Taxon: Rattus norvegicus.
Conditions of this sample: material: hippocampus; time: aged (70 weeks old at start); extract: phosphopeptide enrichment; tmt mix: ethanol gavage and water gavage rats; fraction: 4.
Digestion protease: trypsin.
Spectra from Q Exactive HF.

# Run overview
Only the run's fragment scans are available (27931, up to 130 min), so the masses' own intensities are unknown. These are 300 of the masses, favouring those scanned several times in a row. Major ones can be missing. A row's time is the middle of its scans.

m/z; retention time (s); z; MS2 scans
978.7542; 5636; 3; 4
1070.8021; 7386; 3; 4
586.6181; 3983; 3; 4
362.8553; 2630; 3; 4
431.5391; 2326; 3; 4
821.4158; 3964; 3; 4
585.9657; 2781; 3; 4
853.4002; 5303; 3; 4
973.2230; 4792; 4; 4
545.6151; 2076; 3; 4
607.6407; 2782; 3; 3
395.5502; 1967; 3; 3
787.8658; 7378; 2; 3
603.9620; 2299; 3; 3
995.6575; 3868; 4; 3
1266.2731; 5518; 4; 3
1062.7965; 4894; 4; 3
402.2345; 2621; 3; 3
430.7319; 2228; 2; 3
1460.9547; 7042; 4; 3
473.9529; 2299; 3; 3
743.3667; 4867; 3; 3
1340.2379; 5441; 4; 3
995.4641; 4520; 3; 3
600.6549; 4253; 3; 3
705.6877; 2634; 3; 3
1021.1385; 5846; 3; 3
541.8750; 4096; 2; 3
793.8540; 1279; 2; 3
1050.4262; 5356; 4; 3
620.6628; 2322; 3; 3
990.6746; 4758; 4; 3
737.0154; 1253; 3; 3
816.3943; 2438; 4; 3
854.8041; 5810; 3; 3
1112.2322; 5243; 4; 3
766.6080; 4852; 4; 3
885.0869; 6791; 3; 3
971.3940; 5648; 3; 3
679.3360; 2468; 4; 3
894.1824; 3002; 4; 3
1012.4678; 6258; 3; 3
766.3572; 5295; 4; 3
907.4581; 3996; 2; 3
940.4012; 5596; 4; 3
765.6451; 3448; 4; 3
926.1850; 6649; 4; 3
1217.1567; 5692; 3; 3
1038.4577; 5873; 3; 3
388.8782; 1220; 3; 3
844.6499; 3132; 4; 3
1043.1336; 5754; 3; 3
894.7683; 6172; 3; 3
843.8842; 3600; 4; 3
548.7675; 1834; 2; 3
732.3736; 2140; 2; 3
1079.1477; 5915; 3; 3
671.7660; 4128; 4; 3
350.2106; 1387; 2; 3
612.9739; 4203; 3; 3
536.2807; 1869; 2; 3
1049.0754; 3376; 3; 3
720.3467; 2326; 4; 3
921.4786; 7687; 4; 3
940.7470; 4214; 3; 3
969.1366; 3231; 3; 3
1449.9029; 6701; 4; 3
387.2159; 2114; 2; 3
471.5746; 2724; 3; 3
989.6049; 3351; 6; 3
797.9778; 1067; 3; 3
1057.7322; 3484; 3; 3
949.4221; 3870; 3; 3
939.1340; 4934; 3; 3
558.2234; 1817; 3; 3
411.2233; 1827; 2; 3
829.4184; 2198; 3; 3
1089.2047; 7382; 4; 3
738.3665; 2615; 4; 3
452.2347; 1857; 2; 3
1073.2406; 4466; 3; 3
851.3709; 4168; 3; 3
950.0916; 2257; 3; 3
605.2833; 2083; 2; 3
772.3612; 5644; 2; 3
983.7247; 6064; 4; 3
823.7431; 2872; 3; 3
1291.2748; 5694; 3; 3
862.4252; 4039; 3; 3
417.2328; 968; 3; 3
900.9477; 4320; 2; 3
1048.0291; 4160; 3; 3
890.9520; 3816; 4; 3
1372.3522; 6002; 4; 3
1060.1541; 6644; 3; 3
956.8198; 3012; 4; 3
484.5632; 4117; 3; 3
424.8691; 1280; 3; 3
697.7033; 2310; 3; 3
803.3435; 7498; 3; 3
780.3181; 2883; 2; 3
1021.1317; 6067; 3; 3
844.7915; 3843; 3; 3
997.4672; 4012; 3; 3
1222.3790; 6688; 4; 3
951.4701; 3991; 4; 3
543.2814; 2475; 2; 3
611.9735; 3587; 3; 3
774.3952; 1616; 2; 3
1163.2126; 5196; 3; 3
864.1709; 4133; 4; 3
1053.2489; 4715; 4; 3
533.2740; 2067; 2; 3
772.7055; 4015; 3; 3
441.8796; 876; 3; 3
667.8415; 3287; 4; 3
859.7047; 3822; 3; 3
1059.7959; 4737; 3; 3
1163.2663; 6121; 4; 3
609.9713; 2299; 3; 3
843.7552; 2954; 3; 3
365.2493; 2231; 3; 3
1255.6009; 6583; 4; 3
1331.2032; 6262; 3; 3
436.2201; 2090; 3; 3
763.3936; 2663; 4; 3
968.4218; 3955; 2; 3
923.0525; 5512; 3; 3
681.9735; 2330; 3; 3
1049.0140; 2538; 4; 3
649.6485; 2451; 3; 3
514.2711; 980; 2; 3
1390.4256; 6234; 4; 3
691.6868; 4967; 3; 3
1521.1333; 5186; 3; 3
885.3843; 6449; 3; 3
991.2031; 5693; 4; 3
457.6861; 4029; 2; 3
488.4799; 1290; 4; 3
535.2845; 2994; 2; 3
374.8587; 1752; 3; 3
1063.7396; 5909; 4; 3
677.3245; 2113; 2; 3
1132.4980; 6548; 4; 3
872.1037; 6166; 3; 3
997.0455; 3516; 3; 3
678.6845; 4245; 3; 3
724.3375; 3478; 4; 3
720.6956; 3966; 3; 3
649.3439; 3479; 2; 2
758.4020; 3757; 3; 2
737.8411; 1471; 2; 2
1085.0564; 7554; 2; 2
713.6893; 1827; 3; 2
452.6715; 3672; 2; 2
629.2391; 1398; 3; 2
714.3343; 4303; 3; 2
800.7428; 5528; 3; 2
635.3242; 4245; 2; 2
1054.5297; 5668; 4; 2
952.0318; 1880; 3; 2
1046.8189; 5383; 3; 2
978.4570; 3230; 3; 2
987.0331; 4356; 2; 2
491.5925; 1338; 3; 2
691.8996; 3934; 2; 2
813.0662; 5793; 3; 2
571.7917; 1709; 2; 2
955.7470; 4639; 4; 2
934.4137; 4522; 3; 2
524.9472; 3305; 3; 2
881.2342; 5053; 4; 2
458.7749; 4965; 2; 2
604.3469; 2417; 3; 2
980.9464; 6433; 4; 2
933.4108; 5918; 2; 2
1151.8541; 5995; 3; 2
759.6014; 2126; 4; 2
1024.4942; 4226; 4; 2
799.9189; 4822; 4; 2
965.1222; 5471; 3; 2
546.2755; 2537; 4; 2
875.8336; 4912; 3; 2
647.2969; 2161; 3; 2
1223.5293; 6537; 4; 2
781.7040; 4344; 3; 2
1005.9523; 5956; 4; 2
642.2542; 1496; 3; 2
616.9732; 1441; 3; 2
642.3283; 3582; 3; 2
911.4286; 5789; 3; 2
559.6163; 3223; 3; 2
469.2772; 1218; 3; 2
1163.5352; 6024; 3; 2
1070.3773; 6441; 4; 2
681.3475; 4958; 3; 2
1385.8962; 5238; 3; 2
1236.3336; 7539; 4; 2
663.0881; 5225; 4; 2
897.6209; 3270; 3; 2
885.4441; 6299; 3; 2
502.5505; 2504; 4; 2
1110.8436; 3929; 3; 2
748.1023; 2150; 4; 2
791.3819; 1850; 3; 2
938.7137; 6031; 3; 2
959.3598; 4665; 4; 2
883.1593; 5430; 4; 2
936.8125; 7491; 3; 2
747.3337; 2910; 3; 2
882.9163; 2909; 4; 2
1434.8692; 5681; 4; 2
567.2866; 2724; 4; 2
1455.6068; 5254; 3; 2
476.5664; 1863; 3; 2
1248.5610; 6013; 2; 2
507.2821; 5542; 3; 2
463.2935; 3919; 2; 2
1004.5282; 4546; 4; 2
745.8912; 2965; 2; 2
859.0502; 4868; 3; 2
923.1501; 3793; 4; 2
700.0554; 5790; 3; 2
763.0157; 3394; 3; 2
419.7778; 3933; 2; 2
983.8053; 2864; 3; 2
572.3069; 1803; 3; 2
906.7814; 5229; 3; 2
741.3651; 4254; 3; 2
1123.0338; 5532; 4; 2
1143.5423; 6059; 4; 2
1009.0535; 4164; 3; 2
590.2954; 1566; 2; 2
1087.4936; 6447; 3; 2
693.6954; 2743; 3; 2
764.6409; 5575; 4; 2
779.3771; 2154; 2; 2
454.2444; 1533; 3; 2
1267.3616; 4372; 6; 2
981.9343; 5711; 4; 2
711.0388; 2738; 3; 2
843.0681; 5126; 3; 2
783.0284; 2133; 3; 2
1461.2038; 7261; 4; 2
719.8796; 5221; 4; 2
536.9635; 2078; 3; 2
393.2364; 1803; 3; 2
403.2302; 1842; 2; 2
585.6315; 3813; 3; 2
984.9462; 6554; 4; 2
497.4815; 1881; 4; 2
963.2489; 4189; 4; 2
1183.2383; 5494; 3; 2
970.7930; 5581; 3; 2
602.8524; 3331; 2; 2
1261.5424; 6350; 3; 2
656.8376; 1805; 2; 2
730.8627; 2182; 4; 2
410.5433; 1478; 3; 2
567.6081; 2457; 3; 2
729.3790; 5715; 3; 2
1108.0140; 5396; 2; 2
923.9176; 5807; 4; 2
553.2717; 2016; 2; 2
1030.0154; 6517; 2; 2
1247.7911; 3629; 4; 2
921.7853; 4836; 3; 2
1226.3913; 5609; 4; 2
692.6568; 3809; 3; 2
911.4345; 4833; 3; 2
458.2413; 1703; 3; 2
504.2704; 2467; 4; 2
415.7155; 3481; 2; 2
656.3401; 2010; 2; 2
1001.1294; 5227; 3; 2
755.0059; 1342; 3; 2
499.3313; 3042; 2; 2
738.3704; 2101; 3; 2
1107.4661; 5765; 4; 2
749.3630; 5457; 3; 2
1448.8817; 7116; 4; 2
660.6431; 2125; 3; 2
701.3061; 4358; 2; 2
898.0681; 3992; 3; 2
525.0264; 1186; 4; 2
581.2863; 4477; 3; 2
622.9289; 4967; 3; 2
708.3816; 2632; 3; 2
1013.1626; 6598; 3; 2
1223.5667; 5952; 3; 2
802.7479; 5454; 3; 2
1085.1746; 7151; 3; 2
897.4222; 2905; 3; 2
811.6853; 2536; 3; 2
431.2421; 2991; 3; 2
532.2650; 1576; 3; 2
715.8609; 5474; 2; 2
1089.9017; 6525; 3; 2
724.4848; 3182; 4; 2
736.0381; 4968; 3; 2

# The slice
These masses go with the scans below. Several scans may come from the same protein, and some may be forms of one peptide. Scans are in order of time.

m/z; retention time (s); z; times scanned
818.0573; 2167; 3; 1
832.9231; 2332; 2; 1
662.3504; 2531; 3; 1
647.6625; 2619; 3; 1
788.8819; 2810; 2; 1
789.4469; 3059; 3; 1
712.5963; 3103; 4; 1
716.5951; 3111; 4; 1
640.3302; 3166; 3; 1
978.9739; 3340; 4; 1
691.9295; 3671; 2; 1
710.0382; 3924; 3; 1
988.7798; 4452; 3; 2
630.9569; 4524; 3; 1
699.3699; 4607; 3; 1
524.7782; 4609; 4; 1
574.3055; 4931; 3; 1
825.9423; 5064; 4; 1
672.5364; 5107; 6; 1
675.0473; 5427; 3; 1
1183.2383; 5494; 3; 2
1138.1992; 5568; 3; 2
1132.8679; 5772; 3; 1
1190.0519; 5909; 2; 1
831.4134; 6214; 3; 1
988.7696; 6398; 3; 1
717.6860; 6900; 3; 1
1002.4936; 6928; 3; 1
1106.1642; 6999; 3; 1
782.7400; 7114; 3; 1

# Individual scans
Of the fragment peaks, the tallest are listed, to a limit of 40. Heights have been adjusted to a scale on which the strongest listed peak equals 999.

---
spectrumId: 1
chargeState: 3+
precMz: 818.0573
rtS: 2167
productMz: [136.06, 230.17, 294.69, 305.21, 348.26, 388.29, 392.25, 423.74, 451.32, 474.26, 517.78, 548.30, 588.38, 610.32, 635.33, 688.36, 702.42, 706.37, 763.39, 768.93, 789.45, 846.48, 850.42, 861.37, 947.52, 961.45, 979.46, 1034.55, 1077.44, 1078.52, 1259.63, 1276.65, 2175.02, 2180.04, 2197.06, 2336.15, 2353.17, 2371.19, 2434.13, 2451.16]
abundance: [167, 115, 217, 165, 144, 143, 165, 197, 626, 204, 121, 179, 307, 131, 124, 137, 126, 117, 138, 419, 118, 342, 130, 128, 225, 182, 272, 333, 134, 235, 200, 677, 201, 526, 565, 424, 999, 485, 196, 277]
Interpreted peaks:
m/z 451.32: y1
m/z 588.38: y2
m/z 294.69: y2^2+
m/z 702.42: y3
m/z 789.45: y4
m/z 846.48: y5
m/z 423.74: y5^2+
m/z 947.52: y6
m/z 474.26: y6^2+
m/z 1034.55: y7
m/z 517.78: y7^2+
m/z 610.32: y9^2+
m/z 1276.65: y10
m/z 688.36: y11^2+
m/z 392.25: b1
m/z 861.37: b6
m/z 1077.44: b8
m/z 1259.63: y10-17
m/z 548.30: b3-98
m/z 635.33: b4-98
m/z 706.37: b5-98
m/z 763.39: b6-98
m/z 850.42: b7-98
m/z 979.46: b8-98
m/z 1078.52: b9-98
m/z 305.21: cleaved tag
Likeliest peptide: [TMTpro]-SSS[Phospho]SAGSEVGGQSTGSNHK[TMTpro]
Match probability: 0.45
Other possibilities: [TMTpro]-SSSS[Phospho]AGSEVGGQSTGSNHK[TMTpro] (prob. 0.25); [TMTpro]-SS[Phospho]SSAGSEVGGQSTGSNHK[TMTpro] (prob. 0.25)
Protein: Trinucleotide repeat containing adaptor 6B (Tnrc6b, A0A0G2K6R0)

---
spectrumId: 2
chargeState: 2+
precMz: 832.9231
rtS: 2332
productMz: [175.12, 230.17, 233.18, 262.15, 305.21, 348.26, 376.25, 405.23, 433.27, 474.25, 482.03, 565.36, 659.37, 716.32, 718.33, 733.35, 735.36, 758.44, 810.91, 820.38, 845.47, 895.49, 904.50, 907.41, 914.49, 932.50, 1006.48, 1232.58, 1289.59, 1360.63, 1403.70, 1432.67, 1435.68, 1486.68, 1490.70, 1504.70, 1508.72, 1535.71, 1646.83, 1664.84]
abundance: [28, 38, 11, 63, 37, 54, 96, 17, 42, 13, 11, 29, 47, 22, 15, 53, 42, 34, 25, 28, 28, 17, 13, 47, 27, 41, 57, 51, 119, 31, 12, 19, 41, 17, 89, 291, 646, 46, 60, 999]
Interpreted peaks:
m/z 175.12: y1
m/z 262.15: y2
m/z 733.35: y7
m/z 820.38: y8
m/z 907.41: y9
m/z 1006.48: y10
m/z 1232.58: y12
m/z 1289.59: y13
m/z 376.25: b1
m/z 433.27: b2
m/z 659.37: b4
m/z 758.44: b5
m/z 845.47: b6
m/z 932.50: b7
m/z 1403.70: b12
m/z 716.32: y7-17
m/z 914.49: b7-18
m/z 348.26: a1
m/z 904.50: a7
m/z 1664.84: prec
m/z 305.21: cleaved tag
Likeliest peptide: [TMTpro]-AGPEVSSPGTSESR
Match probability: 0.99
Other possibilities: nothing close
Protein: Adenosine 5'-monophosphoramidase HINT3 (Hint3, Q8K3P7)

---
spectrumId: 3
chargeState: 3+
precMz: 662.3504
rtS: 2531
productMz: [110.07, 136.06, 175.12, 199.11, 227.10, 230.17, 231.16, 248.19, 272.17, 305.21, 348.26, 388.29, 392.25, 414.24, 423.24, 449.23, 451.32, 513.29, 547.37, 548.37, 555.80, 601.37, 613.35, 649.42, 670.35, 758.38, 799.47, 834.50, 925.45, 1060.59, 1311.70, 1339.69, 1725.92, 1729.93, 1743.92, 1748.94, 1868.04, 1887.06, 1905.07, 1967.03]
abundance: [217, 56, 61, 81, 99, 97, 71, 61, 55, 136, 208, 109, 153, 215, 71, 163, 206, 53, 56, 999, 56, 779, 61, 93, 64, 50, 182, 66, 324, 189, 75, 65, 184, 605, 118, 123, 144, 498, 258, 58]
Interpreted peaks:
m/z 451.32: y1
m/z 548.37: y2
m/z 649.42: y3
m/z 834.50: y6
m/z 1060.59: y8
m/z 231.16: b1^2+
m/z 925.45: b5
m/z 601.37: b3-98
m/z 414.24: b5-98^2+
m/z 555.80: b8-98^2+
m/z 1339.69: b11-98
m/z 670.35: b11-98^2+
m/z 199.11: int(TP)
m/z 227.10: int(PE)
m/z 305.21: cleaved tag
Likeliest peptide: [TMTpro]-RAS[Phospho]PEPEGGATPK[TMTpro]
Match probability: 0.99
Other possibilities: nothing close
Protein: SH2B adapter protein 2 (Sh2b2, Q9Z200)

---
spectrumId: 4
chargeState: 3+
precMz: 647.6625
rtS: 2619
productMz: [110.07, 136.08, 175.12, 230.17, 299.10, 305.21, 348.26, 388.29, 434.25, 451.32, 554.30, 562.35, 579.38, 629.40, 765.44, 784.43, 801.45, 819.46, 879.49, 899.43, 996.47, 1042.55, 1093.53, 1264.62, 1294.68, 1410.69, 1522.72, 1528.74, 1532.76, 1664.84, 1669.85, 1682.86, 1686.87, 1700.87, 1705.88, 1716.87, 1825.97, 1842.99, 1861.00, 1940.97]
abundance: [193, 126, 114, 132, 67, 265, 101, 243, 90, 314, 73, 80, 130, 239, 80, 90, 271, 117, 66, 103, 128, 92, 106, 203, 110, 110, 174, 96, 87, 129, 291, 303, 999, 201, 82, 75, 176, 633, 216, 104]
Interpreted peaks:
m/z 451.32: y1
m/z 579.38: y2
m/z 765.44: y4
m/z 879.49: y5
m/z 1042.55: y6
m/z 899.43: b5
m/z 562.35: y2-17
m/z 629.40: b3-98
m/z 801.45: b5-98
m/z 1264.62: b9-98
m/z 1940.97: prec
m/z 136.08: immonium Y
m/z 305.21: cleaved tag
Likeliest peptide: [TMTpro]-RVS[Phospho]GDYNGEQK[TMTpro]
Match probability: 0.99
Other possibilities: nothing close
Protein: Inactive phospholipase C-like protein 1 (Plcl1, Q62688)

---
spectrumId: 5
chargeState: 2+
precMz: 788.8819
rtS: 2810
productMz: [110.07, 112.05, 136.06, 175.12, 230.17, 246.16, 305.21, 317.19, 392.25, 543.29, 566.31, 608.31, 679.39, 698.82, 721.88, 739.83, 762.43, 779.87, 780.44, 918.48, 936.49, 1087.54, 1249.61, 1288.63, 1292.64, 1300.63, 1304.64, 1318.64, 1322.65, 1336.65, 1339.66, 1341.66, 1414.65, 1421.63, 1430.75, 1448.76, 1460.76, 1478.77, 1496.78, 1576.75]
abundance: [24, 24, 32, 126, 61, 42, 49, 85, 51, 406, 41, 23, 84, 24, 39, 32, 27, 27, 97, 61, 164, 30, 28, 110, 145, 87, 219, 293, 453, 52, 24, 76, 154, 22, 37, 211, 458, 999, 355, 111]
Interpreted peaks:
m/z 175.12: y1
m/z 246.16: y2
m/z 317.19: y3
m/z 543.29: y5
m/z 392.25: b1
m/z 566.31: b3
m/z 679.39: b4
m/z 780.44: b5
m/z 1087.54: y11-98
m/z 762.43: b5-18
m/z 936.49: b7-98
m/z 779.87: prec-18^2+
m/z 1576.75: prec
m/z 305.21: cleaved tag
Likeliest peptide: [TMTpro]-SSSLTSS[Phospho]PEAAR
Match probability: 0.90
Other possibilities: [TMTpro]-SSSLTS[Phospho]SPEAAR (prob. 0.10)
Protein: Parkin coregulated like (Pacrgl, D3ZE96)

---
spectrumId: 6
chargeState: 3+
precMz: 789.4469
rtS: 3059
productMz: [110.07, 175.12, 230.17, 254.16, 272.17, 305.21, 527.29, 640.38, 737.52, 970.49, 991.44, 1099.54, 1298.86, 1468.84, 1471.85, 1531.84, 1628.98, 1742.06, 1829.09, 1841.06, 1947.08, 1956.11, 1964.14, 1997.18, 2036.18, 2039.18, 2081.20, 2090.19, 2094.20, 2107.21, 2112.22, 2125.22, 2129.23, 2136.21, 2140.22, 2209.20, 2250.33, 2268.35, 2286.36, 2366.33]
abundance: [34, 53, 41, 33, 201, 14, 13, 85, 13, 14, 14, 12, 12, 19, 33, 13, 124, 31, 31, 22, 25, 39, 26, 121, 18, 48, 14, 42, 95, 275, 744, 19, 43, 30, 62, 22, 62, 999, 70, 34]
Interpreted peaks:
m/z 175.12: y1
m/z 272.17: y2
m/z 737.52: b1
m/z 1298.86: b3
m/z 1628.98: b6
m/z 1742.06: b7
m/z 1829.09: b8
m/z 254.16: y2-18
m/z 527.29: y5-98
m/z 640.38: y6-98
m/z 970.49: y9-98
m/z 1099.54: y10-98
m/z 1531.84: y11-98
m/z 1997.18: b10-98
m/z 2366.33: prec
m/z 305.21: cleaved tag
Likeliest peptide: [TMTpro]-K[TMTpro]K[TMTpro]EQSDISVS[Phospho]PR
Match probability: 0.95
Other possibilities: nothing close
Protein: RCG21720, isoform CRA_b (rCG_21720, A6J132)

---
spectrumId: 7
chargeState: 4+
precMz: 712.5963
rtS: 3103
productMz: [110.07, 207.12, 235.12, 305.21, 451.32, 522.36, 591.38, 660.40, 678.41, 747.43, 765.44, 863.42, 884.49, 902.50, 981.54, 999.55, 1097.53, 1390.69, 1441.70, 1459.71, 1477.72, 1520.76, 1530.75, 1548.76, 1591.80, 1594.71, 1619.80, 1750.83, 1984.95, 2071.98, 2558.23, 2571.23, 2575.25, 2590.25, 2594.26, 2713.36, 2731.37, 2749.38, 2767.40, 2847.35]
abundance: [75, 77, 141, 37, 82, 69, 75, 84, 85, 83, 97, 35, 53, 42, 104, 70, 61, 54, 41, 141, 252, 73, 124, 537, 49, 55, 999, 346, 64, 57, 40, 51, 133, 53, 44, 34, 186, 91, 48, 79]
Interpreted peaks:
m/z 451.32: y1
m/z 522.36: y2
m/z 863.42: y5
m/z 1097.53: y7
m/z 1390.69: b10
m/z 1477.72: b11
m/z 1548.76: b12
m/z 1619.80: b13
m/z 1750.83: b14
m/z 1984.95: b16
m/z 2071.98: b17
m/z 591.38: y3-98
m/z 678.41: y4-98
m/z 765.44: y5-98
m/z 902.50: y6-98
m/z 999.55: y7-98
m/z 1459.71: b11-18
m/z 1530.75: b12-18
m/z 1520.76: a12
m/z 1591.80: a13
m/z 2847.35: prec
m/z 207.12: int(PH-28)
m/z 235.12: int(PH)
m/z 110.07: immonium H
m/z 305.21: cleaved tag
Likeliest peptide: [TMTpro]-YRPGYSSSSTSAAMPHSSS[Phospho]AK[TMTpro]
Match probability: 0.80
Other possibilities: [TMTpro]-YRPGYSSSSTSAAMPHSS[Phospho]SAK[TMTpro] (prob. 0.15)
Protein: Palmitoyltransferase ZDHHC5 (Zdhhc5, Q2THW7)

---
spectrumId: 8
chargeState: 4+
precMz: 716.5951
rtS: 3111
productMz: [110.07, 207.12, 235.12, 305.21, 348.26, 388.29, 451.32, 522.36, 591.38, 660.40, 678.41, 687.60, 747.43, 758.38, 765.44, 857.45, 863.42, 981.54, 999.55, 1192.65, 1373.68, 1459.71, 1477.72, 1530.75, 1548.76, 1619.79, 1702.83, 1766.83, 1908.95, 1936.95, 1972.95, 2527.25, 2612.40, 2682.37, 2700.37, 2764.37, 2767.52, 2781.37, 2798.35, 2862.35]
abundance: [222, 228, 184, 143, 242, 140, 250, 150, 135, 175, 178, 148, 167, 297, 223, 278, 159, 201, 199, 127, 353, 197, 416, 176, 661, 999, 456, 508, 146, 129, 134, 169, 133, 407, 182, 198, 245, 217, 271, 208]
Interpreted peaks:
m/z 451.32: y1
m/z 522.36: y2
m/z 863.42: y5
m/z 1477.72: b11
m/z 1548.76: b12
m/z 1619.79: b13
m/z 1766.83: b14
m/z 591.38: y3-98
m/z 678.41: y4-98
m/z 758.38: y4-18
m/z 765.44: y5-98
m/z 999.55: y7-98
m/z 1459.71: b11-18
m/z 1530.75: b12-18
m/z 1702.83: b14-64
m/z 1936.95: b16-64
m/z 207.12: int(PH-28)
m/z 235.12: int(PH)
m/z 110.07: immonium H
m/z 305.21: cleaved tag
Likeliest peptide: [TMTpro]-YRPGYSSSSTSAAM[Oxidation]PHSSS[Phospho]AK[TMTpro]
Match probability: 0.80
Other possibilities: [TMTpro]-YRPGYSSSSTSAAM[Oxidation]PHSS[Phospho]SAK[TMTpro] (prob. 0.05)
Protein: Palmitoyltransferase ZDHHC5 (Zdhhc5, Q2THW7)

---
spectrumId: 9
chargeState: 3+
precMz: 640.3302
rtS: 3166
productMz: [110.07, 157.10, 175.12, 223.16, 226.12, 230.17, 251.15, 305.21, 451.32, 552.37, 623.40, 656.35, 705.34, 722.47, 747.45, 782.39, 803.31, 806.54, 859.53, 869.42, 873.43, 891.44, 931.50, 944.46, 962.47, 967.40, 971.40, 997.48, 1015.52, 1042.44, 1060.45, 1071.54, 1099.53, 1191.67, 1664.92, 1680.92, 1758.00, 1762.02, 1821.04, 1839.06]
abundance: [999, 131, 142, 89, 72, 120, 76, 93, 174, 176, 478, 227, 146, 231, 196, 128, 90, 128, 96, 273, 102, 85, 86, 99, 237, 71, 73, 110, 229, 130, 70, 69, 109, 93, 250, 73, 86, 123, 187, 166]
Interpreted peaks:
m/z 451.32: y1
m/z 552.37: y2
m/z 623.40: y3
m/z 722.47: y4
m/z 859.53: y5
m/z 803.31: b4
m/z 1060.45: b7
m/z 705.34: b4-98
m/z 891.44: b6-98
m/z 971.40: b6-18
m/z 962.47: b7-98
m/z 1042.44: b7-18
m/z 1099.53: b8-98
m/z 110.07: immonium H
m/z 305.21: cleaved tag
Likeliest peptide: [TMTpro]-S[Phospho]SEDVSAHVATK[TMTpro]
Match probability: 0.55
Other possibilities: [TMTpro]-SS[Phospho]EDVSAHVATK[TMTpro] (prob. 0.45)
Protein: SH2B adapter protein 2 (Sh2b2, Q9Z200)

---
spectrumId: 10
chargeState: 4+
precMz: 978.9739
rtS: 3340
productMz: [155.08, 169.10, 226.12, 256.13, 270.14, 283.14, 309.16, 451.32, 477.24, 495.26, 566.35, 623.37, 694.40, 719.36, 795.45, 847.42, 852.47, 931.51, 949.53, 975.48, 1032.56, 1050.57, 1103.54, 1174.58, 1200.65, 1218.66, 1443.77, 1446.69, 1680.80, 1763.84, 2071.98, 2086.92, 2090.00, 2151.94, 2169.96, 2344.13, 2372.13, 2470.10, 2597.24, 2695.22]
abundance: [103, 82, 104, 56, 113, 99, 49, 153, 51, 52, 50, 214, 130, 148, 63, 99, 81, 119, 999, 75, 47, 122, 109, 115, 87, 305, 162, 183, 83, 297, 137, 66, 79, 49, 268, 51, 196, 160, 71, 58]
Interpreted peaks:
m/z 451.32: y1
m/z 566.35: y2
m/z 623.37: y3
m/z 694.40: y4
m/z 795.45: y5
m/z 852.47: y6
m/z 949.53: y7
m/z 1050.57: y8
m/z 1218.66: y10
m/z 1443.77: y13
m/z 719.36: b6
m/z 847.42: b7
m/z 975.48: b8
m/z 1103.54: b9
m/z 1174.58: b10
m/z 1446.69: b14
m/z 1680.80: b16
m/z 2086.92: b19
m/z 2470.10: b23
m/z 2695.22: b26
m/z 931.51: y7-18
m/z 1032.56: y8-18
m/z 1200.65: y10-18
m/z 1763.84: b17-98
m/z 2090.00: b20-98
m/z 2169.96: b20-18
m/z 2372.13: b23-98
m/z 2597.24: b26-98
m/z 155.08: int(PG)
m/z 169.10: int(AP)
m/z 226.12: int(PQ)
m/z 256.13: int(TPG)
m/z 270.14: int(PAT)
m/z 283.14: int(PGQ)
m/z 495.26: int(PGAPAT)
Likeliest peptide: [TMTpro]-GGGGGEQQQAGSGAPHT[Phospho]PQTPGQPGAPATPGTAGDK[TMTpro]
Match probability: 0.85
Other possibilities: [TMTpro]-GGGGGEQQQAGSGAPHTPQT[Phospho]PGQPGAPATPGTAGDK[TMTpro] (prob. 0.10)
Protein: Nuclear receptor subfamily 2, group F, member 1 (Nr2f1, F2Z3S9)

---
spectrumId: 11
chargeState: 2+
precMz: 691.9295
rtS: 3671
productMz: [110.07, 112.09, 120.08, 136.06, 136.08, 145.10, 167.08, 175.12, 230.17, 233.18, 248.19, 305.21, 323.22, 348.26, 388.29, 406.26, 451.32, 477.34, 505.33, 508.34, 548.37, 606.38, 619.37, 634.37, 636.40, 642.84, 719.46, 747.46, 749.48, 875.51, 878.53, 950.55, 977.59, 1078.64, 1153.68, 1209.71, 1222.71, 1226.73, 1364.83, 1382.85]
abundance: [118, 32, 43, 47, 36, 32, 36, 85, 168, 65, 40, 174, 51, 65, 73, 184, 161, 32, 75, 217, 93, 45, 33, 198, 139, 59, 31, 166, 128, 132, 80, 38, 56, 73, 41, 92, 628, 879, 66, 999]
Interpreted peaks:
m/z 451.32: y1
m/z 508.34: y2
m/z 636.40: y3
m/z 749.48: y4
m/z 878.53: y5
m/z 977.59: y6
m/z 406.26: b1
m/z 505.33: b2
m/z 634.37: b3
m/z 747.46: b4
m/z 875.51: b5
m/z 619.37: y3-17
m/z 477.34: a2
m/z 606.38: a3
m/z 719.46: a4
m/z 1382.85: prec
m/z 305.21: cleaved tag
Likeliest peptide: [TMTpro]-TVELQGK[TMTpro]
Match probability: 0.99
Other possibilities: nothing close
Protein: Ras-related protein Rab-10 (Rab10, P35281)

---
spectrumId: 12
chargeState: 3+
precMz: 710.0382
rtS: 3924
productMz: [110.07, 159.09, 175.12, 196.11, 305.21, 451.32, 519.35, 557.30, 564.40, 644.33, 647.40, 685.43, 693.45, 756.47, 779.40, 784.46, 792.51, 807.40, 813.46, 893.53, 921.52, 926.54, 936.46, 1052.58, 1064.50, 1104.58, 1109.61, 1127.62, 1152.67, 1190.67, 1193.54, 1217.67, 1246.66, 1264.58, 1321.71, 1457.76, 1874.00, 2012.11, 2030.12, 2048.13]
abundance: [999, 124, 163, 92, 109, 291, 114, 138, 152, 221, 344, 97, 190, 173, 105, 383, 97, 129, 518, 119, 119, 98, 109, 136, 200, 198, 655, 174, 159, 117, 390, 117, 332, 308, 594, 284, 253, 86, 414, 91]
Interpreted peaks:
m/z 175.12: y1
m/z 813.46: y7
m/z 926.54: y8
m/z 519.35: b2
m/z 647.40: b3
m/z 784.46: b4
m/z 921.52: b5
m/z 1052.58: y10-98
m/z 1109.61: y11-98
m/z 1246.66: y12-98
m/z 1104.58: b8-98
m/z 1217.67: b9-98
m/z 756.47: a4
m/z 893.53: a5
m/z 110.07: immonium H
m/z 305.21: cleaved tag
Likeliest peptide: [TMTpro]-LTQHHGGS[Phospho]LPNVSQLR
Match probability: 0.99
Other possibilities: nothing close
Protein: CREB regulated transcription coactivator 3 (Crtc3, F1LVL6)

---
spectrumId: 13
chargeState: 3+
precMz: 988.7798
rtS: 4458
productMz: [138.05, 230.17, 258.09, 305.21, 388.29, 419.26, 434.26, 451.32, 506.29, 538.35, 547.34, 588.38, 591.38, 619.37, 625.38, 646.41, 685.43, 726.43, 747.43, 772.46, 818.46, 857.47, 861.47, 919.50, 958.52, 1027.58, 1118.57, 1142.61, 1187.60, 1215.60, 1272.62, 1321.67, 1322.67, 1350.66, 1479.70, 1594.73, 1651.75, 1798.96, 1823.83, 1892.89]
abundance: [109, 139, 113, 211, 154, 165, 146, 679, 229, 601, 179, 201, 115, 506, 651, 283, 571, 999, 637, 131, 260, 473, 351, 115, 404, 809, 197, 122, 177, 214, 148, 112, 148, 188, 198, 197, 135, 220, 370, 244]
Interpreted peaks:
m/z 451.32: y1
m/z 538.35: y2
m/z 625.38: y3
m/z 726.43: y4
m/z 857.47: y5
m/z 958.52: y6
m/z 1215.60: y8
m/z 1272.62: y9
m/z 419.26: b1
m/z 506.29: b2
m/z 619.37: b3
m/z 747.43: b4
m/z 861.47: b5
m/z 1118.57: b7
m/z 1187.60: b8-98
m/z 1350.66: b9-98
m/z 1479.70: b10-98
m/z 1594.73: b11-98
m/z 1651.75: b12-98
m/z 591.38: a3
m/z 258.09: int(PC[Carbamidomethyl])
m/z 305.21: cleaved tag
Likeliest peptide: [TMTpro]-NSIQNQES[Phospho]YEDGPC[Carbamidomethyl]TMTSSK[TMTpro]
Match probability: 0.99
Other possibilities: nothing close
Protein: Trafficking protein particle complex subunit 8 (Trappc8, F1M9W9)

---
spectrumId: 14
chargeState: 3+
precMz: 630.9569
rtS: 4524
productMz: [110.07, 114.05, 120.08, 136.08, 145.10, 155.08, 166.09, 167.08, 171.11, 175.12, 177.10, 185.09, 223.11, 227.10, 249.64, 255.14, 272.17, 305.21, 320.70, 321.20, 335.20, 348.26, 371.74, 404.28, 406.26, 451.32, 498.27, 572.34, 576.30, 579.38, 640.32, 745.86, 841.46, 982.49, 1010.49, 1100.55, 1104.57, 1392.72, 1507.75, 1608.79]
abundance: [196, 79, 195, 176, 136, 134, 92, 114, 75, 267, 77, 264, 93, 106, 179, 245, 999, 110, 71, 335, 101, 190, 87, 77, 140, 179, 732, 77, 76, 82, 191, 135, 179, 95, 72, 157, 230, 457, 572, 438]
Interpreted peaks:
m/z 175.12: y1
m/z 272.17: y2
m/z 498.27: y4
m/z 249.64: y4^2+
m/z 114.05: b1
m/z 185.09: b2
m/z 255.14: y2-17
m/z 640.32: y11-98^2+
m/z 1392.72: y12-98
m/z 1507.75: y13-98
m/z 1608.79: y14-98
m/z 167.08: b2-18
m/z 227.10: int(EP)
Likeliest peptide: [Acetyl]-AATDLERIS[Phospho]NAEPEPR
Match probability: 0.99
Other possibilities: nothing close
Protein: Septin (Septin8, A0A0G2K7G7)

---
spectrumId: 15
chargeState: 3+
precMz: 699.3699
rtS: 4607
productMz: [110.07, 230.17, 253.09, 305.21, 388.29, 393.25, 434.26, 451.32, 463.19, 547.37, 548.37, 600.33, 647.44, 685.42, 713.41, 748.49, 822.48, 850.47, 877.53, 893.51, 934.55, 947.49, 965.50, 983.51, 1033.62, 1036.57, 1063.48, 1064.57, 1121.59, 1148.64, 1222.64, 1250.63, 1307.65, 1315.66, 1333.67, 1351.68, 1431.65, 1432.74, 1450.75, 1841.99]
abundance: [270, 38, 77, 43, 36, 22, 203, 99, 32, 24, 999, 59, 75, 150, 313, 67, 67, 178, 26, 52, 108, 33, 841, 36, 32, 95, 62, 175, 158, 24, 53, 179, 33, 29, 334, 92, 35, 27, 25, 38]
Interpreted peaks:
m/z 451.32: y1
m/z 548.37: y2
m/z 647.44: y3
m/z 748.49: y4
m/z 877.53: y5
m/z 934.55: y6
m/z 1033.62: y7
m/z 1148.64: y8
m/z 434.26: b1
m/z 1063.48: b6
m/z 600.33: b3-98
m/z 713.41: b4-98
m/z 850.47: b5-98
m/z 965.50: b6-98
m/z 1064.57: b7-98
m/z 1121.59: b8-98
m/z 1250.63: b9-98
m/z 1351.68: b10-98
m/z 1431.65: b10-18
m/z 1450.75: b11-98
m/z 253.09: int(HD)
m/z 110.07: immonium H
m/z 305.21: cleaved tag
Likeliest peptide: [TMTpro]-EPS[Phospho]LHDVGETVPK[TMTpro]
Match probability: 0.99
Other possibilities: nothing close
Protein: Fibroblast growth factor 14 (Fgf14, Q8R5L7)

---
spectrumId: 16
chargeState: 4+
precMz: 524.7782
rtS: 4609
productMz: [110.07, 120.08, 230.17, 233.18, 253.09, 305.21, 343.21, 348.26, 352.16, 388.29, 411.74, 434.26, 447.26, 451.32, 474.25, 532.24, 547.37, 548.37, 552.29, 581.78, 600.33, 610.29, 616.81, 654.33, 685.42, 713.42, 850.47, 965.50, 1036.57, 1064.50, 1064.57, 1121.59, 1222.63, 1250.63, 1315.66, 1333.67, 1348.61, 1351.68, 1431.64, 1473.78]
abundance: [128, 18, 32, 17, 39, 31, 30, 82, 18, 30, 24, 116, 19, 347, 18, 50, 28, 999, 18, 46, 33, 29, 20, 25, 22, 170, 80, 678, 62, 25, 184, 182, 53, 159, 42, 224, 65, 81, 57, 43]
Same neutral mass as scan 15, in a different charge state and at about the same time. The peaks in common include scan 15's b1, y1 and y2.
Interpreted peaks:
m/z 451.32: y1
m/z 548.37: y2
m/z 434.26: b1
m/z 532.24: b6^2+
m/z 581.78: b7^2+
m/z 610.29: b8^2+
m/z 1348.61: b9
m/z 600.33: b3-98
m/z 713.42: b4-98
m/z 850.47: b5-98
m/z 965.50: b6-98
m/z 1064.57: b7-98
m/z 1121.59: b8-98
m/z 1250.63: b9-98
m/z 1351.68: b10-98
m/z 1431.64: b10-18
m/z 253.09: int(HD)
m/z 352.16: int(HDV)
m/z 110.07: immonium H
m/z 305.21: cleaved tag
Likeliest peptide: [TMTpro]-EPS[Phospho]LHDVGETVPK[TMTpro]
Match probability: 0.99
Other possibilities: nothing close
Protein: Fibroblast growth factor 14 (Fgf14, Q8R5L7)

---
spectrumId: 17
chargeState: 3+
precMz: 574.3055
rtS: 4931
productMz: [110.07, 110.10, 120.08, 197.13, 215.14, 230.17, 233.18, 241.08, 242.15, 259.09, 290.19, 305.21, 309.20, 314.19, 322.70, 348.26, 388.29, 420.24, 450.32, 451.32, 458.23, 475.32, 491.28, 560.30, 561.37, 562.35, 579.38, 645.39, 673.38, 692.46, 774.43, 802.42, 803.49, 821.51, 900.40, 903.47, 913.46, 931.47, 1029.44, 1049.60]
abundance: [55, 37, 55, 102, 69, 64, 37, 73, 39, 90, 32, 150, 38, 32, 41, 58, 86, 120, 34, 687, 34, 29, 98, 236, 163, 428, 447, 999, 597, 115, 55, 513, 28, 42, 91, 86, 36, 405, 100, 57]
Interpreted peaks:
m/z 451.32: y1
m/z 579.38: y2
m/z 290.19: y2^2+
m/z 692.46: y3
m/z 821.51: y4
m/z 420.24: b1
m/z 491.28: b2
m/z 900.40: b5
m/z 1029.44: b6
m/z 561.37: y2-18
m/z 562.35: y2-17
m/z 803.49: y4-18
m/z 560.30: b3-98
m/z 673.38: b4-98
m/z 802.42: b5-98
m/z 931.47: b6-98
m/z 241.08: int(EE-18)
m/z 242.15: int(LQ)
m/z 259.09: int(EE)
m/z 305.21: cleaved tag
Likeliest peptide: [TMTpro]-DAS[Phospho]LEELQK[TMTpro]
Match probability: 0.99
Other possibilities: nothing close
Protein: Stathmin-3 (Stmn3, Q9JHU6)

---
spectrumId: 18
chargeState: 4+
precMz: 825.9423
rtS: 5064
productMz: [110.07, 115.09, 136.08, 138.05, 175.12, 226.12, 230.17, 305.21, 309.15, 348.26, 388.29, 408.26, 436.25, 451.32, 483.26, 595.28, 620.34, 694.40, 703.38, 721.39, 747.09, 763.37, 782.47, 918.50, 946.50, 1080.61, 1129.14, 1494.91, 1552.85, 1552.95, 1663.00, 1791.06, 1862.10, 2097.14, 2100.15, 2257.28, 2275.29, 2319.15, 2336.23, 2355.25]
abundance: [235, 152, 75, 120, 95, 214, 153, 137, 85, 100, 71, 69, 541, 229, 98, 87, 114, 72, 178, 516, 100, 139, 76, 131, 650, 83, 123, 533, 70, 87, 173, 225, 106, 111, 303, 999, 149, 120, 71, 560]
Interpreted peaks:
m/z 451.32: y1
m/z 694.40: y3
m/z 1494.91: y8
m/z 2355.25: y17
m/z 436.25: b1
m/z 620.34: b3
m/z 721.39: b4
m/z 946.50: b6
m/z 782.47: y9-98^2+
m/z 1663.00: y10-98
m/z 1791.06: y12-98
m/z 1862.10: y13-98
m/z 1080.61: y16-98^2+
m/z 2257.28: y17-98
m/z 1129.14: y17-98^2+
m/z 703.38: b4-18
m/z 408.26: a1
m/z 918.50: a6
m/z 226.12: int(PQ)
m/z 309.15: int(PPN)
m/z 305.21: cleaved tag
Likeliest peptide: [TMTpro]-MPSTPQPPNSAGAVS[Phospho]PTGIK[TMTpro]NEK[TMTpro]
Match probability: 0.99
Other possibilities: nothing close
Protein: Transcription factor SOX-6 (Sox6, A0A0G2JTZ2)

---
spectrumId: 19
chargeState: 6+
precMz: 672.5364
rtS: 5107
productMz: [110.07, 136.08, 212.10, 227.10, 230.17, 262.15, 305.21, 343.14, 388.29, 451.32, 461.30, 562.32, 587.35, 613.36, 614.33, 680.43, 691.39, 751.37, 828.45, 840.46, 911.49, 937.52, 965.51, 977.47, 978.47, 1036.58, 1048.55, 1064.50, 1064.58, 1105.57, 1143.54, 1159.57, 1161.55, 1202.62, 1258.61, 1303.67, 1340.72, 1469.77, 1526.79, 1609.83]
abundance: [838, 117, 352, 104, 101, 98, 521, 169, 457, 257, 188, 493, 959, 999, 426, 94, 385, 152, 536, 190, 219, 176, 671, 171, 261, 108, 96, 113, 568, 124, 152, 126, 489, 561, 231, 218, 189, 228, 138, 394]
Interpreted peaks:
m/z 451.32: y1
m/z 680.43: y3
m/z 840.46: y4
m/z 911.49: y5
m/z 1048.55: y6
m/z 1105.57: y7
m/z 1202.62: y8
m/z 1303.67: y9
m/z 691.39: b4
m/z 828.45: b5
m/z 965.51: b6
m/z 1064.58: b7
m/z 614.33: b8^2+
m/z 1340.72: b9
m/z 1469.77: b10
m/z 1526.79: b11
m/z 1609.83: b12-18
m/z 937.52: a6
m/z 1036.58: a7
m/z 212.10: int(PN)
m/z 343.14: int(PNM)
m/z 110.07: immonium H
m/z 136.08: immonium Y
m/z 305.21: cleaved tag
Likeliest peptide: [TMTpro]-ALSDHHVYLEGTLLK[TMTpro]PNMVTPGHAC[Carbamidomethyl]TQK[TMTpro]
Match probability: 0.99
Other possibilities: nothing close
Protein: Fructose-bisphosphate aldolase A (Aldoa, P05065)

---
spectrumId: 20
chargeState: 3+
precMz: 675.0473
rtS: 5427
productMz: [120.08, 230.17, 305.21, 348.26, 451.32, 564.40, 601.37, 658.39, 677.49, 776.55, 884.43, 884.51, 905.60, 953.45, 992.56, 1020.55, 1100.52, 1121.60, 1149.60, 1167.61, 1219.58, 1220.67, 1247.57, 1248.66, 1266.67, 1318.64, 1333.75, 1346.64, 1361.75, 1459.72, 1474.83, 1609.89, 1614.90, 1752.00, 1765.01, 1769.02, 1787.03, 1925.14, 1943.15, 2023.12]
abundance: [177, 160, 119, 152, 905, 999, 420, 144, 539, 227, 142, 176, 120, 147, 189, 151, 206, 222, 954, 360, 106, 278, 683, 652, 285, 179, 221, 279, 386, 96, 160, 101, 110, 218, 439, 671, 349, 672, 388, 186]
Interpreted peaks:
m/z 451.32: y1
m/z 564.40: y2
m/z 677.49: y3
m/z 776.55: y4
m/z 905.60: y5
m/z 884.43: b5
m/z 1247.57: b8
m/z 1346.64: b9
m/z 1459.72: b10
m/z 601.37: b3-98
m/z 658.39: b4-98
m/z 953.45: b6-18
m/z 1020.55: b7-98
m/z 1100.52: b7-18
m/z 1149.60: b8-98
m/z 1248.66: b9-98
m/z 1361.75: b10-98
m/z 1474.83: b11-98
m/z 1219.58: a8
m/z 1318.64: a9
m/z 2023.12: prec
m/z 120.08: immonium F
m/z 305.21: cleaved tag
Likeliest peptide: [TMTpro]-RAS[Phospho]GQSFEVILK[TMTpro]
Match probability: 0.98
Other possibilities: nothing close
Protein: Stathmin-3 (Stmn3, Q9JHU6)

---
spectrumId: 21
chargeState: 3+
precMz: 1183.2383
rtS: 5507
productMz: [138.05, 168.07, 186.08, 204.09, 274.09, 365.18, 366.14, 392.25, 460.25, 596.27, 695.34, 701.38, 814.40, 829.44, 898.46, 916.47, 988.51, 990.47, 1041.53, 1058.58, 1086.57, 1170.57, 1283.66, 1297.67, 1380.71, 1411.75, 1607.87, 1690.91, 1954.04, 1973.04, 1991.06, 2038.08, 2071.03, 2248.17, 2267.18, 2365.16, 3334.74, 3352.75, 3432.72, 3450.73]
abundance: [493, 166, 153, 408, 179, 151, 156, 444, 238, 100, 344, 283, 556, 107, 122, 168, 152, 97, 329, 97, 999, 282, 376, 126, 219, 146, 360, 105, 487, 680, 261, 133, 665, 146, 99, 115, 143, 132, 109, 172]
Interpreted peaks: no ion series assigned
Likeliest peptide: unknown

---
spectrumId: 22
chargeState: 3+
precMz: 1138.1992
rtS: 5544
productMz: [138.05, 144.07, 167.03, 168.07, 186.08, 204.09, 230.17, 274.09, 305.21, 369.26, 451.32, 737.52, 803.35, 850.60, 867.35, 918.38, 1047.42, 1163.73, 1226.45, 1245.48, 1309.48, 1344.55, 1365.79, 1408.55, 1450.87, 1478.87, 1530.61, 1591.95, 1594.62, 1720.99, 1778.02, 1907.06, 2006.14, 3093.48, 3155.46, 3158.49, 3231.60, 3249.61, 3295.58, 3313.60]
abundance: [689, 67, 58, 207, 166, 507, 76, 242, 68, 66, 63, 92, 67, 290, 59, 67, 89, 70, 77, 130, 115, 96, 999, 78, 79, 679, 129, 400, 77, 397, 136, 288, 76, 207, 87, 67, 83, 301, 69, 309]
Interpreted peaks:
m/z 867.35: y7
m/z 1226.45: y10
m/z 737.52: b1
m/z 369.26: b1^2+
m/z 850.60: b2
m/z 1163.73: b5
m/z 1365.79: b7
m/z 1478.87: b8
m/z 1591.95: b9
m/z 1720.99: b10
m/z 1778.02: b11
m/z 1907.06: b12
m/z 2006.14: b13
m/z 803.35: y7-64
m/z 918.38: y8-64
m/z 1047.42: y9-64
m/z 1309.48: y11-98
m/z 1408.55: y12-98
m/z 1594.62: y14-98
m/z 1450.87: a8
m/z 305.21: cleaved tag
Likeliest peptide: [TMTpro]-K[TMTpro]LPSESDLLEGEVT[Phospho]DEDEEAEM[Oxidation]SR
Match probability: 0.98
Other possibilities: nothing close
Protein: Inactive phospholipase C-like protein 1 (Plcl1, Q62688)

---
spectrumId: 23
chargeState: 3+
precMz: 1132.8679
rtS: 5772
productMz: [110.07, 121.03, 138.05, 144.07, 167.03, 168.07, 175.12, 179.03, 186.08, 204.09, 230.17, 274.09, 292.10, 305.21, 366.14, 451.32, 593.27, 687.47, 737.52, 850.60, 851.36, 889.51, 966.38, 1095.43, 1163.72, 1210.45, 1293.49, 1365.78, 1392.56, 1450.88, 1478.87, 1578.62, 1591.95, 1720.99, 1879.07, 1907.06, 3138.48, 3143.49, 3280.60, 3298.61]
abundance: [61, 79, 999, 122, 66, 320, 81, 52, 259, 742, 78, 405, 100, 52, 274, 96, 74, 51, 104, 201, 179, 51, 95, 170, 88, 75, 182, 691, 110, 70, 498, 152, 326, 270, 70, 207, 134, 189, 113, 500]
Compared with scan 22, this peptide measures about 15.99 Da lighter. The peaks in common include that scan's b1, b2, b5, b7, b8, b9, b10 and b12. Shifted by that mass: that scan's y7 to 851.36, y10 to 1210.45.
Interpreted peaks:
m/z 175.12: y1
m/z 593.27: y5
m/z 851.36: y7
m/z 966.38: y8
m/z 1095.43: y9
m/z 1210.45: y10
m/z 737.52: b1
m/z 850.60: b2
m/z 1163.72: b5
m/z 1365.78: b7
m/z 1478.87: b8
m/z 1591.95: b9
m/z 1720.99: b10
m/z 889.51: b11^2+
m/z 1907.06: b12
m/z 1293.49: y11-98
m/z 1392.56: y12-98
m/z 1578.62: y14-98
m/z 1450.88: a8
m/z 1879.07: a12
m/z 305.21: cleaved tag
Likeliest peptide: [TMTpro]-K[TMTpro]LPSESDLLEGEVT[Phospho]DEDEEAEMSR
Match probability: 0.99
Other possibilities: nothing close
Protein: Inactive phospholipase C-like protein 1 (Plcl1, Q62688)

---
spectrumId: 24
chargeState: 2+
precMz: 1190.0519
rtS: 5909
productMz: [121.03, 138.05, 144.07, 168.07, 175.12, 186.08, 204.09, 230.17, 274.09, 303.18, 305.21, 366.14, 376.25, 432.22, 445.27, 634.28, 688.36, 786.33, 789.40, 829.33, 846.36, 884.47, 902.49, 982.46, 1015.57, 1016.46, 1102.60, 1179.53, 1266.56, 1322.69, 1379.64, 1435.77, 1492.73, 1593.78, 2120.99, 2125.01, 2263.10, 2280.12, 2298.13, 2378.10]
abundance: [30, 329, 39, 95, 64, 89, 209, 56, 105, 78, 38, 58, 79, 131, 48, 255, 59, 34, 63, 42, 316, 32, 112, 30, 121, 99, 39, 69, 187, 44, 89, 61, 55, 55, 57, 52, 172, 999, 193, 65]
Interpreted peaks:
m/z 175.12: y1
m/z 303.18: y2
m/z 432.22: y3
m/z 634.28: y5
m/z 846.36: y7
m/z 1016.46: y9
m/z 1179.53: y10
m/z 1266.56: y11
m/z 1379.64: y12
m/z 1492.73: y13
m/z 1593.78: y14
m/z 376.25: b1
m/z 786.33: b4
m/z 829.33: y7-17
m/z 445.27: b2-98
m/z 688.36: b4-98
m/z 789.40: b5-98
m/z 902.49: b6-98
m/z 982.46: b6-18
m/z 1015.57: b7-98
m/z 1102.60: b8-98
m/z 1322.69: b10-98
m/z 1435.77: b11-98
m/z 305.21: cleaved tag
Likeliest peptide: [TMTpro]-AS[Phospho]NETLISYGIPDSDEQR
Match probability: 0.99
Other possibilities: nothing close
Protein: Uncharacterized protein (Spata33, A6IZW5)

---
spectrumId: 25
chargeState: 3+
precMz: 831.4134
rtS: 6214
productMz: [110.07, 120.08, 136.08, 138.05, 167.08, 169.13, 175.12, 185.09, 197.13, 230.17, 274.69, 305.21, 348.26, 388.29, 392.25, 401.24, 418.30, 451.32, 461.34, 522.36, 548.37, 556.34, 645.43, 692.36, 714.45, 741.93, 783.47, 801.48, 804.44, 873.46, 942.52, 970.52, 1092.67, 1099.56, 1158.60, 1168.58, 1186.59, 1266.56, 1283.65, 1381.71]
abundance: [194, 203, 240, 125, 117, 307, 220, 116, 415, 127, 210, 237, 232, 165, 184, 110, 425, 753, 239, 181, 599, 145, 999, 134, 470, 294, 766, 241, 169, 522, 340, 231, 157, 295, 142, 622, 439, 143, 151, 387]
Interpreted peaks:
m/z 451.32: y1
m/z 548.37: y2
m/z 274.69: y2^2+
m/z 645.43: y3
m/z 392.25: b1
m/z 804.44: b5
m/z 714.45: y4-98
m/z 801.48: y5-98
m/z 401.24: y5-98^2+
m/z 873.46: b6-98
m/z 970.52: b7-98
m/z 1099.56: b8-98
m/z 1186.59: b9-98
m/z 1266.56: b9-18
m/z 1283.65: b10-98
m/z 167.08: int(PS-18)
m/z 169.13: int(PV-28)
m/z 185.09: int(PS)
m/z 197.13: int(PV)
m/z 305.21: cleaved tag
Likeliest peptide: [TMTpro]-SPSDLS[Phospho]PESPVLSS[Phospho]PPK[TMTpro]
Match probability: 0.95
Other possibilities: nothing close
Protein: Stathmin-3 (Stmn3, Q9JHU6)

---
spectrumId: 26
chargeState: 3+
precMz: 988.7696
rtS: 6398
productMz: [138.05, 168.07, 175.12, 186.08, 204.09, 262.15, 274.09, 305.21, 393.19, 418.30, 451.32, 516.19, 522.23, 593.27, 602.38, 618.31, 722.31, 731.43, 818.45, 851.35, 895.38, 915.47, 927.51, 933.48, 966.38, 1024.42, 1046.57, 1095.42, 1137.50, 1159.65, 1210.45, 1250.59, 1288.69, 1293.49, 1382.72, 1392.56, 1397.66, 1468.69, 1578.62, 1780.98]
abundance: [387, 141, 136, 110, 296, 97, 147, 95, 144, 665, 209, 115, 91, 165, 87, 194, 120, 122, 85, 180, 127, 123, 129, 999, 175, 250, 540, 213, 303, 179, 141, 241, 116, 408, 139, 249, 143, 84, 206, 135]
Against scan 23, the neutral mass is about 432.29 Da lighter. The peaks in common include scan 23's y1, y5, y7, y8, y9 and y10. Moved by the same mass: scan 23's b2 to 418.30 (b1 here), b5 to 731.43 (b4 here), b7 to 933.48 (b6 here), b8 to 1046.57 (b7 here), b9 to 1159.65 (b8 here).
Interpreted peaks:
m/z 175.12: y1
m/z 262.15: y2
m/z 393.19: y3
m/z 522.23: y4
m/z 593.27: y5
m/z 722.31: y6
m/z 851.35: y7
m/z 966.38: y8
m/z 1095.42: y9
m/z 1210.45: y10
m/z 418.30: b1
m/z 602.38: b3
m/z 731.43: b4
m/z 818.45: b5
m/z 933.48: b6
m/z 1046.57: b7
m/z 1159.65: b8
m/z 1288.69: b9
m/z 1293.49: y11-98
m/z 1392.56: y12-98
m/z 1578.62: y14-98
m/z 915.47: b6-18
m/z 516.19: int(PSESD)
m/z 305.21: cleaved tag
Likeliest peptide: [TMTpro]-LPSESDLLEGEVT[Phospho]DEDEEAEMSR
Match probability: 0.99
Other possibilities: nothing close
Protein: Inactive phospholipase C-like protein 1 (Plcl1, Q62688)

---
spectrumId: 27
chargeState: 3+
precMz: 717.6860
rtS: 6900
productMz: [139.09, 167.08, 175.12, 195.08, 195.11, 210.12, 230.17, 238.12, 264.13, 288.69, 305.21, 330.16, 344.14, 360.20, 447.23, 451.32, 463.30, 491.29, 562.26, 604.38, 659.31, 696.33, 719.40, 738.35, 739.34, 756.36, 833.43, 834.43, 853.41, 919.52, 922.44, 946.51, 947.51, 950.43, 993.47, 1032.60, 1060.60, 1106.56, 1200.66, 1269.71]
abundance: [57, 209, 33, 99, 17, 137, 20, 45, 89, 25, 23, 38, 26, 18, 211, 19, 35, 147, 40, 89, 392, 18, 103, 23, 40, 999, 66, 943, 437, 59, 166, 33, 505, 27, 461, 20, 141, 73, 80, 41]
Interpreted peaks:
m/z 175.12: y1
m/z 360.20: y4
m/z 447.23: y5
m/z 562.26: y6
m/z 659.31: y7
m/z 330.16: y7^2+
m/z 756.36: y8
m/z 853.41: y9
m/z 491.29: b1
m/z 604.38: b2
m/z 719.40: b3
m/z 834.43: b4
m/z 947.51: b5
m/z 1060.60: b6
m/z 738.35: y8-18
m/z 739.34: y8-17
m/z 922.44: y10-98
m/z 993.47: y11-98
m/z 1106.56: y12-98
m/z 1200.66: b8-98
m/z 463.30: a1
m/z 919.52: a5
m/z 1032.60: a6
m/z 195.11: int(PP)
m/z 344.14: int(LDD)
m/z 305.21: cleaved tag
Likeliest peptide: [TMTpro]-WLDDLLAS[Phospho]PPPN[Deamidated]SGGAR
Match probability: 0.90
Other possibilities: nothing close
Protein: Tankyrase 1 binding protein 1 (Tnks1bp1, D3ZF26)

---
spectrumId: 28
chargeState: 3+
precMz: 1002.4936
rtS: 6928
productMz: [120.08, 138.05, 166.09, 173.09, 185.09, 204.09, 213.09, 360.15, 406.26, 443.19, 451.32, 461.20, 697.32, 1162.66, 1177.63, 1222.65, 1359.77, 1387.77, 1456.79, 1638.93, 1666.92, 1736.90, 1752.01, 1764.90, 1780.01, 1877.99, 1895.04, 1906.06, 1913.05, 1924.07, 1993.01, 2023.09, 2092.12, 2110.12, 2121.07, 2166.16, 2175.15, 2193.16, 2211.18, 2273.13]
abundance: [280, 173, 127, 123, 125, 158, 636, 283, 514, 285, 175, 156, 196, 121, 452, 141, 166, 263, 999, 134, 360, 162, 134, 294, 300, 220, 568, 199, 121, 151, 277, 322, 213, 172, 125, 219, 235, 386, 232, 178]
Interpreted peaks:
m/z 166.09: y1
m/z 697.32: y6
m/z 406.26: b1
m/z 1177.63: b8
m/z 1387.77: b10
m/z 1764.90: b13
m/z 1877.99: b14
m/z 1993.01: b15
m/z 2121.07: b16
m/z 1456.79: b11-98
m/z 1666.92: b13-98
m/z 1780.01: b14-98
m/z 1895.04: b15-98
m/z 2023.09: b16-98
m/z 2110.12: b17-98
m/z 2211.18: b18-98
m/z 1359.77: a10
m/z 1736.90: a13
m/z 173.09: int(TA)
m/z 185.09: int(PD-28)
m/z 213.09: int(PD)
m/z 360.15: int(PDF)
m/z 461.20: int(TPDF)
m/z 120.08: immonium F
Likeliest peptide: [TMTpro]-TPLGTC[Carbamidomethyl]SRPIS[Phospho]PLLDQSTPDFTAF
Match probability: 0.90
Other possibilities: nothing close
Protein: Ephrin type-A receptor 7 (Epha7, P54759)

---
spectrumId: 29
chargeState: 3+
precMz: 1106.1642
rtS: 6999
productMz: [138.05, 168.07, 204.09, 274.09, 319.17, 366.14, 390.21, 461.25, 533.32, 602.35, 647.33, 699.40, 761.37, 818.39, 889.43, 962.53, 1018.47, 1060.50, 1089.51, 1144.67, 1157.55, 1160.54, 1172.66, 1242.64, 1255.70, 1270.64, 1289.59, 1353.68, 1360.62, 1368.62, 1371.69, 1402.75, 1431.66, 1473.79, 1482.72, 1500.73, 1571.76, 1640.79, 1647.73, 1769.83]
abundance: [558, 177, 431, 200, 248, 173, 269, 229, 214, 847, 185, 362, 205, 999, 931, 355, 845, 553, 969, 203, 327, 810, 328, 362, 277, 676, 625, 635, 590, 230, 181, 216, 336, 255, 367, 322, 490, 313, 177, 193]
Interpreted peaks:
m/z 319.17: y3
m/z 390.21: y4
m/z 461.25: y5
m/z 647.33: y6
m/z 761.37: y7
m/z 818.39: y8
m/z 889.43: y9
m/z 1018.47: y10
m/z 1089.51: y11
m/z 1160.54: y12
m/z 1289.59: y13
m/z 1360.62: y14
m/z 1431.66: y15
m/z 1647.73: y17
m/z 533.32: b2
m/z 1368.62: b9
m/z 602.35: b3-98
m/z 699.40: b4-98
m/z 1060.50: b7-98
m/z 1157.55: b8-98
m/z 1270.64: b9-98
m/z 1371.69: b10-98
m/z 1500.73: b11-98
m/z 1571.76: b12-98
Likeliest peptide: [TMTpro]-LDS[Phospho]PPPS[Phospho]PITEASEAAEAAEAGNWAASGR
Match probability: 0.99
Other possibilities: nothing close
Protein: Tankyrase 1 binding protein 1 (Tnks1bp1, D3ZF26)

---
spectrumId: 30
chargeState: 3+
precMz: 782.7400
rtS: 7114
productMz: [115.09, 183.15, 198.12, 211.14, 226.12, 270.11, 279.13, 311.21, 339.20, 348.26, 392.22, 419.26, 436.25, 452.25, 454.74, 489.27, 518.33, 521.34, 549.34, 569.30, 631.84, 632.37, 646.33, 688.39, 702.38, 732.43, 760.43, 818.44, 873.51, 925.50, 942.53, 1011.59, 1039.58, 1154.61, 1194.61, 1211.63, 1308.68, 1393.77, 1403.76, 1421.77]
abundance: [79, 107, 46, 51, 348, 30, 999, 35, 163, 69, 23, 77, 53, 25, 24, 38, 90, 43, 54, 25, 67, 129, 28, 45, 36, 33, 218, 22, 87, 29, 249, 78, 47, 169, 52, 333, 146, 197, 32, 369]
Interpreted peaks:
m/z 279.13: y2
m/z 392.22: y3
m/z 489.27: y4
m/z 419.26: b1
m/z 518.33: b2
m/z 632.37: b3
m/z 760.43: b4
m/z 873.51: b5
m/z 942.53: b6-98
m/z 1039.58: b7-98
m/z 1154.61: b8-98
m/z 1211.63: b9-98
m/z 1308.68: b10-98
m/z 1421.77: b11-98
m/z 732.43: a4
m/z 183.15: int(PL-28)
m/z 198.12: int(PQ-28)
m/z 211.14: int(PL)
m/z 226.12: int(PQ)
m/z 270.11: int(PDG)
m/z 339.20: int(LPQ)
m/z 436.25: int(PLPQ)
m/z 549.34: int(PLPQL)
Likeliest peptide: [TMTpro]-NVNQLS[Phospho]PDGPLPQLPLPY
Match probability: 0.99
Other possibilities: nothing close
Protein: Trafficking protein particle complex subunit 8 (Trappc8, F1M9W9)

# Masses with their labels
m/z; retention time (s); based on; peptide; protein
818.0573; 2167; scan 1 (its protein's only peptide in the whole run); [TMTpro]-SSS[Phospho]SAGSEVGGQSTGSNHK[TMTpro] (site uncertain); Tnrc6b (rests on one peptide)
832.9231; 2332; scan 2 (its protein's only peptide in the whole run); [TMTpro]-AGPEVSSPGTSESR; Hint3 (rests on one peptide)
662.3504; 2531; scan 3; [TMTpro]-RAS[Phospho]PEPEGGATPK[TMTpro]; Sh2b2
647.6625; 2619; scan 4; [TMTpro]-RVS[Phospho]GDYNGEQK[TMTpro]; Plcl1
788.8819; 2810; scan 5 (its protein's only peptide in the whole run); [TMTpro]-SSSLTSS[Phospho]PEAAR (site uncertain); Pacrgl (rests on one peptide)
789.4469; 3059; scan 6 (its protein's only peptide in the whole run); [TMTpro]-K[TMTpro]K[TMTpro]EQSDISVS[Phospho]PR; RCG21720, isoform CRA_b (A6J132) (rests on one peptide)
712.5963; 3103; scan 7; [TMTpro]-YRPGYSSSSTSAAMPHSSS[Phospho]AK[TMTpro] (site uncertain); Zdhhc5
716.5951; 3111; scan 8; [TMTpro]-YRPGYSSSSTSAAM[Oxidation]PHSSS[Phospho]AK[TMTpro] (site uncertain); Zdhhc5
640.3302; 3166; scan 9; [TMTpro]-S[Phospho]SEDVSAHVATK[TMTpro] (site uncertain); Sh2b2
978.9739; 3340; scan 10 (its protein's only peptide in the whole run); [TMTpro]-GGGGGEQQQAGSGAPHT[Phospho]PQTPGQPGAPATPGTAGDK[TMTpro] (site uncertain); Nr2f1 (rests on one peptide)
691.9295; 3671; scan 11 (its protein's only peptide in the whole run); [TMTpro]-TVELQGK[TMTpro]; Rab10 (rests on one peptide)
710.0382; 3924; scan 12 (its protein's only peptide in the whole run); [TMTpro]-LTQHHGGS[Phospho]LPNVSQLR; Crtc3 (rests on one peptide)
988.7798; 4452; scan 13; [TMTpro]-NSIQNQES[Phospho]YEDGPC[Carbamidomethyl]TMTSSK[TMTpro]; Trappc8
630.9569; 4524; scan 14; [Acetyl]-AATDLERIS[Phospho]NAEPEPR; Septin8
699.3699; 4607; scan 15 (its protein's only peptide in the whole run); [TMTpro]-EPS[Phospho]LHDVGETVPK[TMTpro]; Fgf14 (rests on one peptide)
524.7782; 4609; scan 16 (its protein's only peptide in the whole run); [TMTpro]-EPS[Phospho]LHDVGETVPK[TMTpro]; Fgf14 (rests on one peptide)
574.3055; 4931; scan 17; [TMTpro]-DAS[Phospho]LEELQK[TMTpro]; Stmn3
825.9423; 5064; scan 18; [TMTpro]-MPSTPQPPNSAGAVS[Phospho]PTGIK[TMTpro]NEK[TMTpro]; Sox6
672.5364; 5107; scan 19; [TMTpro]-ALSDHHVYLEGTLLK[TMTpro]PNMVTPGHAC[Carbamidomethyl]TQK[TMTpro]; Aldoa
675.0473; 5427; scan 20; [TMTpro]-RAS[Phospho]GQSFEVILK[TMTpro]; Stmn3
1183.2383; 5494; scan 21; unlabelled; -
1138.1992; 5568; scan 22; [TMTpro]-K[TMTpro]LPSESDLLEGEVT[Phospho]DEDEEAEM[Oxidation]SR; Plcl1
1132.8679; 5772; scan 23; [TMTpro]-K[TMTpro]LPSESDLLEGEVT[Phospho]DEDEEAEMSR; Plcl1
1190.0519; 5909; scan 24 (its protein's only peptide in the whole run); [TMTpro]-AS[Phospho]NETLISYGIPDSDEQR; Spata33 (rests on one peptide)
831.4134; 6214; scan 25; [TMTpro]-SPSDLS[Phospho]PESPVLSS[Phospho]PPK[TMTpro]; Stmn3
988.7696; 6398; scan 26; [TMTpro]-LPSESDLLEGEVT[Phospho]DEDEEAEMSR; Plcl1
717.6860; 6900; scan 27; [TMTpro]-WLDDLLAS[Phospho]PPPN[Deamidated]SGGAR; Tnks1bp1
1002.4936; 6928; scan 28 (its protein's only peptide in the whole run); [TMTpro]-TPLGTC[Carbamidomethyl]SRPIS[Phospho]PLLDQSTPDFTAF; Epha7 (rests on one peptide)
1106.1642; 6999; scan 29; [TMTpro]-LDS[Phospho]PPPS[Phospho]PITEASEAAEAAEAGNWAASGR; Tnks1bp1
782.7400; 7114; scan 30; [TMTpro]-NVNQLS[Phospho]PDGPLPQLPLPY; Trappc8

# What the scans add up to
- Scans 3 and 9: 2 peptides of SH2B adapter protein 2 (Sh2b2, Q9Z200). These scans cover residues 106-117 and 144-156 of its 621 residues.
- Scans 4, 22, 23 and 26: 3 peptides of Inactive phospholipase C-like protein 1 (Plcl1, Q62688). These scans cover residues 544-578 of its 1096 residues.
- Scans 13 and 30: 2 peptides of Trafficking protein particle complex subunit 8 (Trappc8, F1M9W9). These scans cover residues 252-271 and 659-676 of its 1440 residues.
- Scans 17, 20 and 25: 3 peptides of Stathmin-3 (Stmn3, Q9JHU6). These scans cover residues 48-76 and 79-87 of its 180 residues.
- Scans 27 and 29: 2 peptides of Tankyrase 1 binding protein 1 (Tnks1bp1, D3ZF26). These scans cover residues 488-516 and 679-695 of its 1705 residues.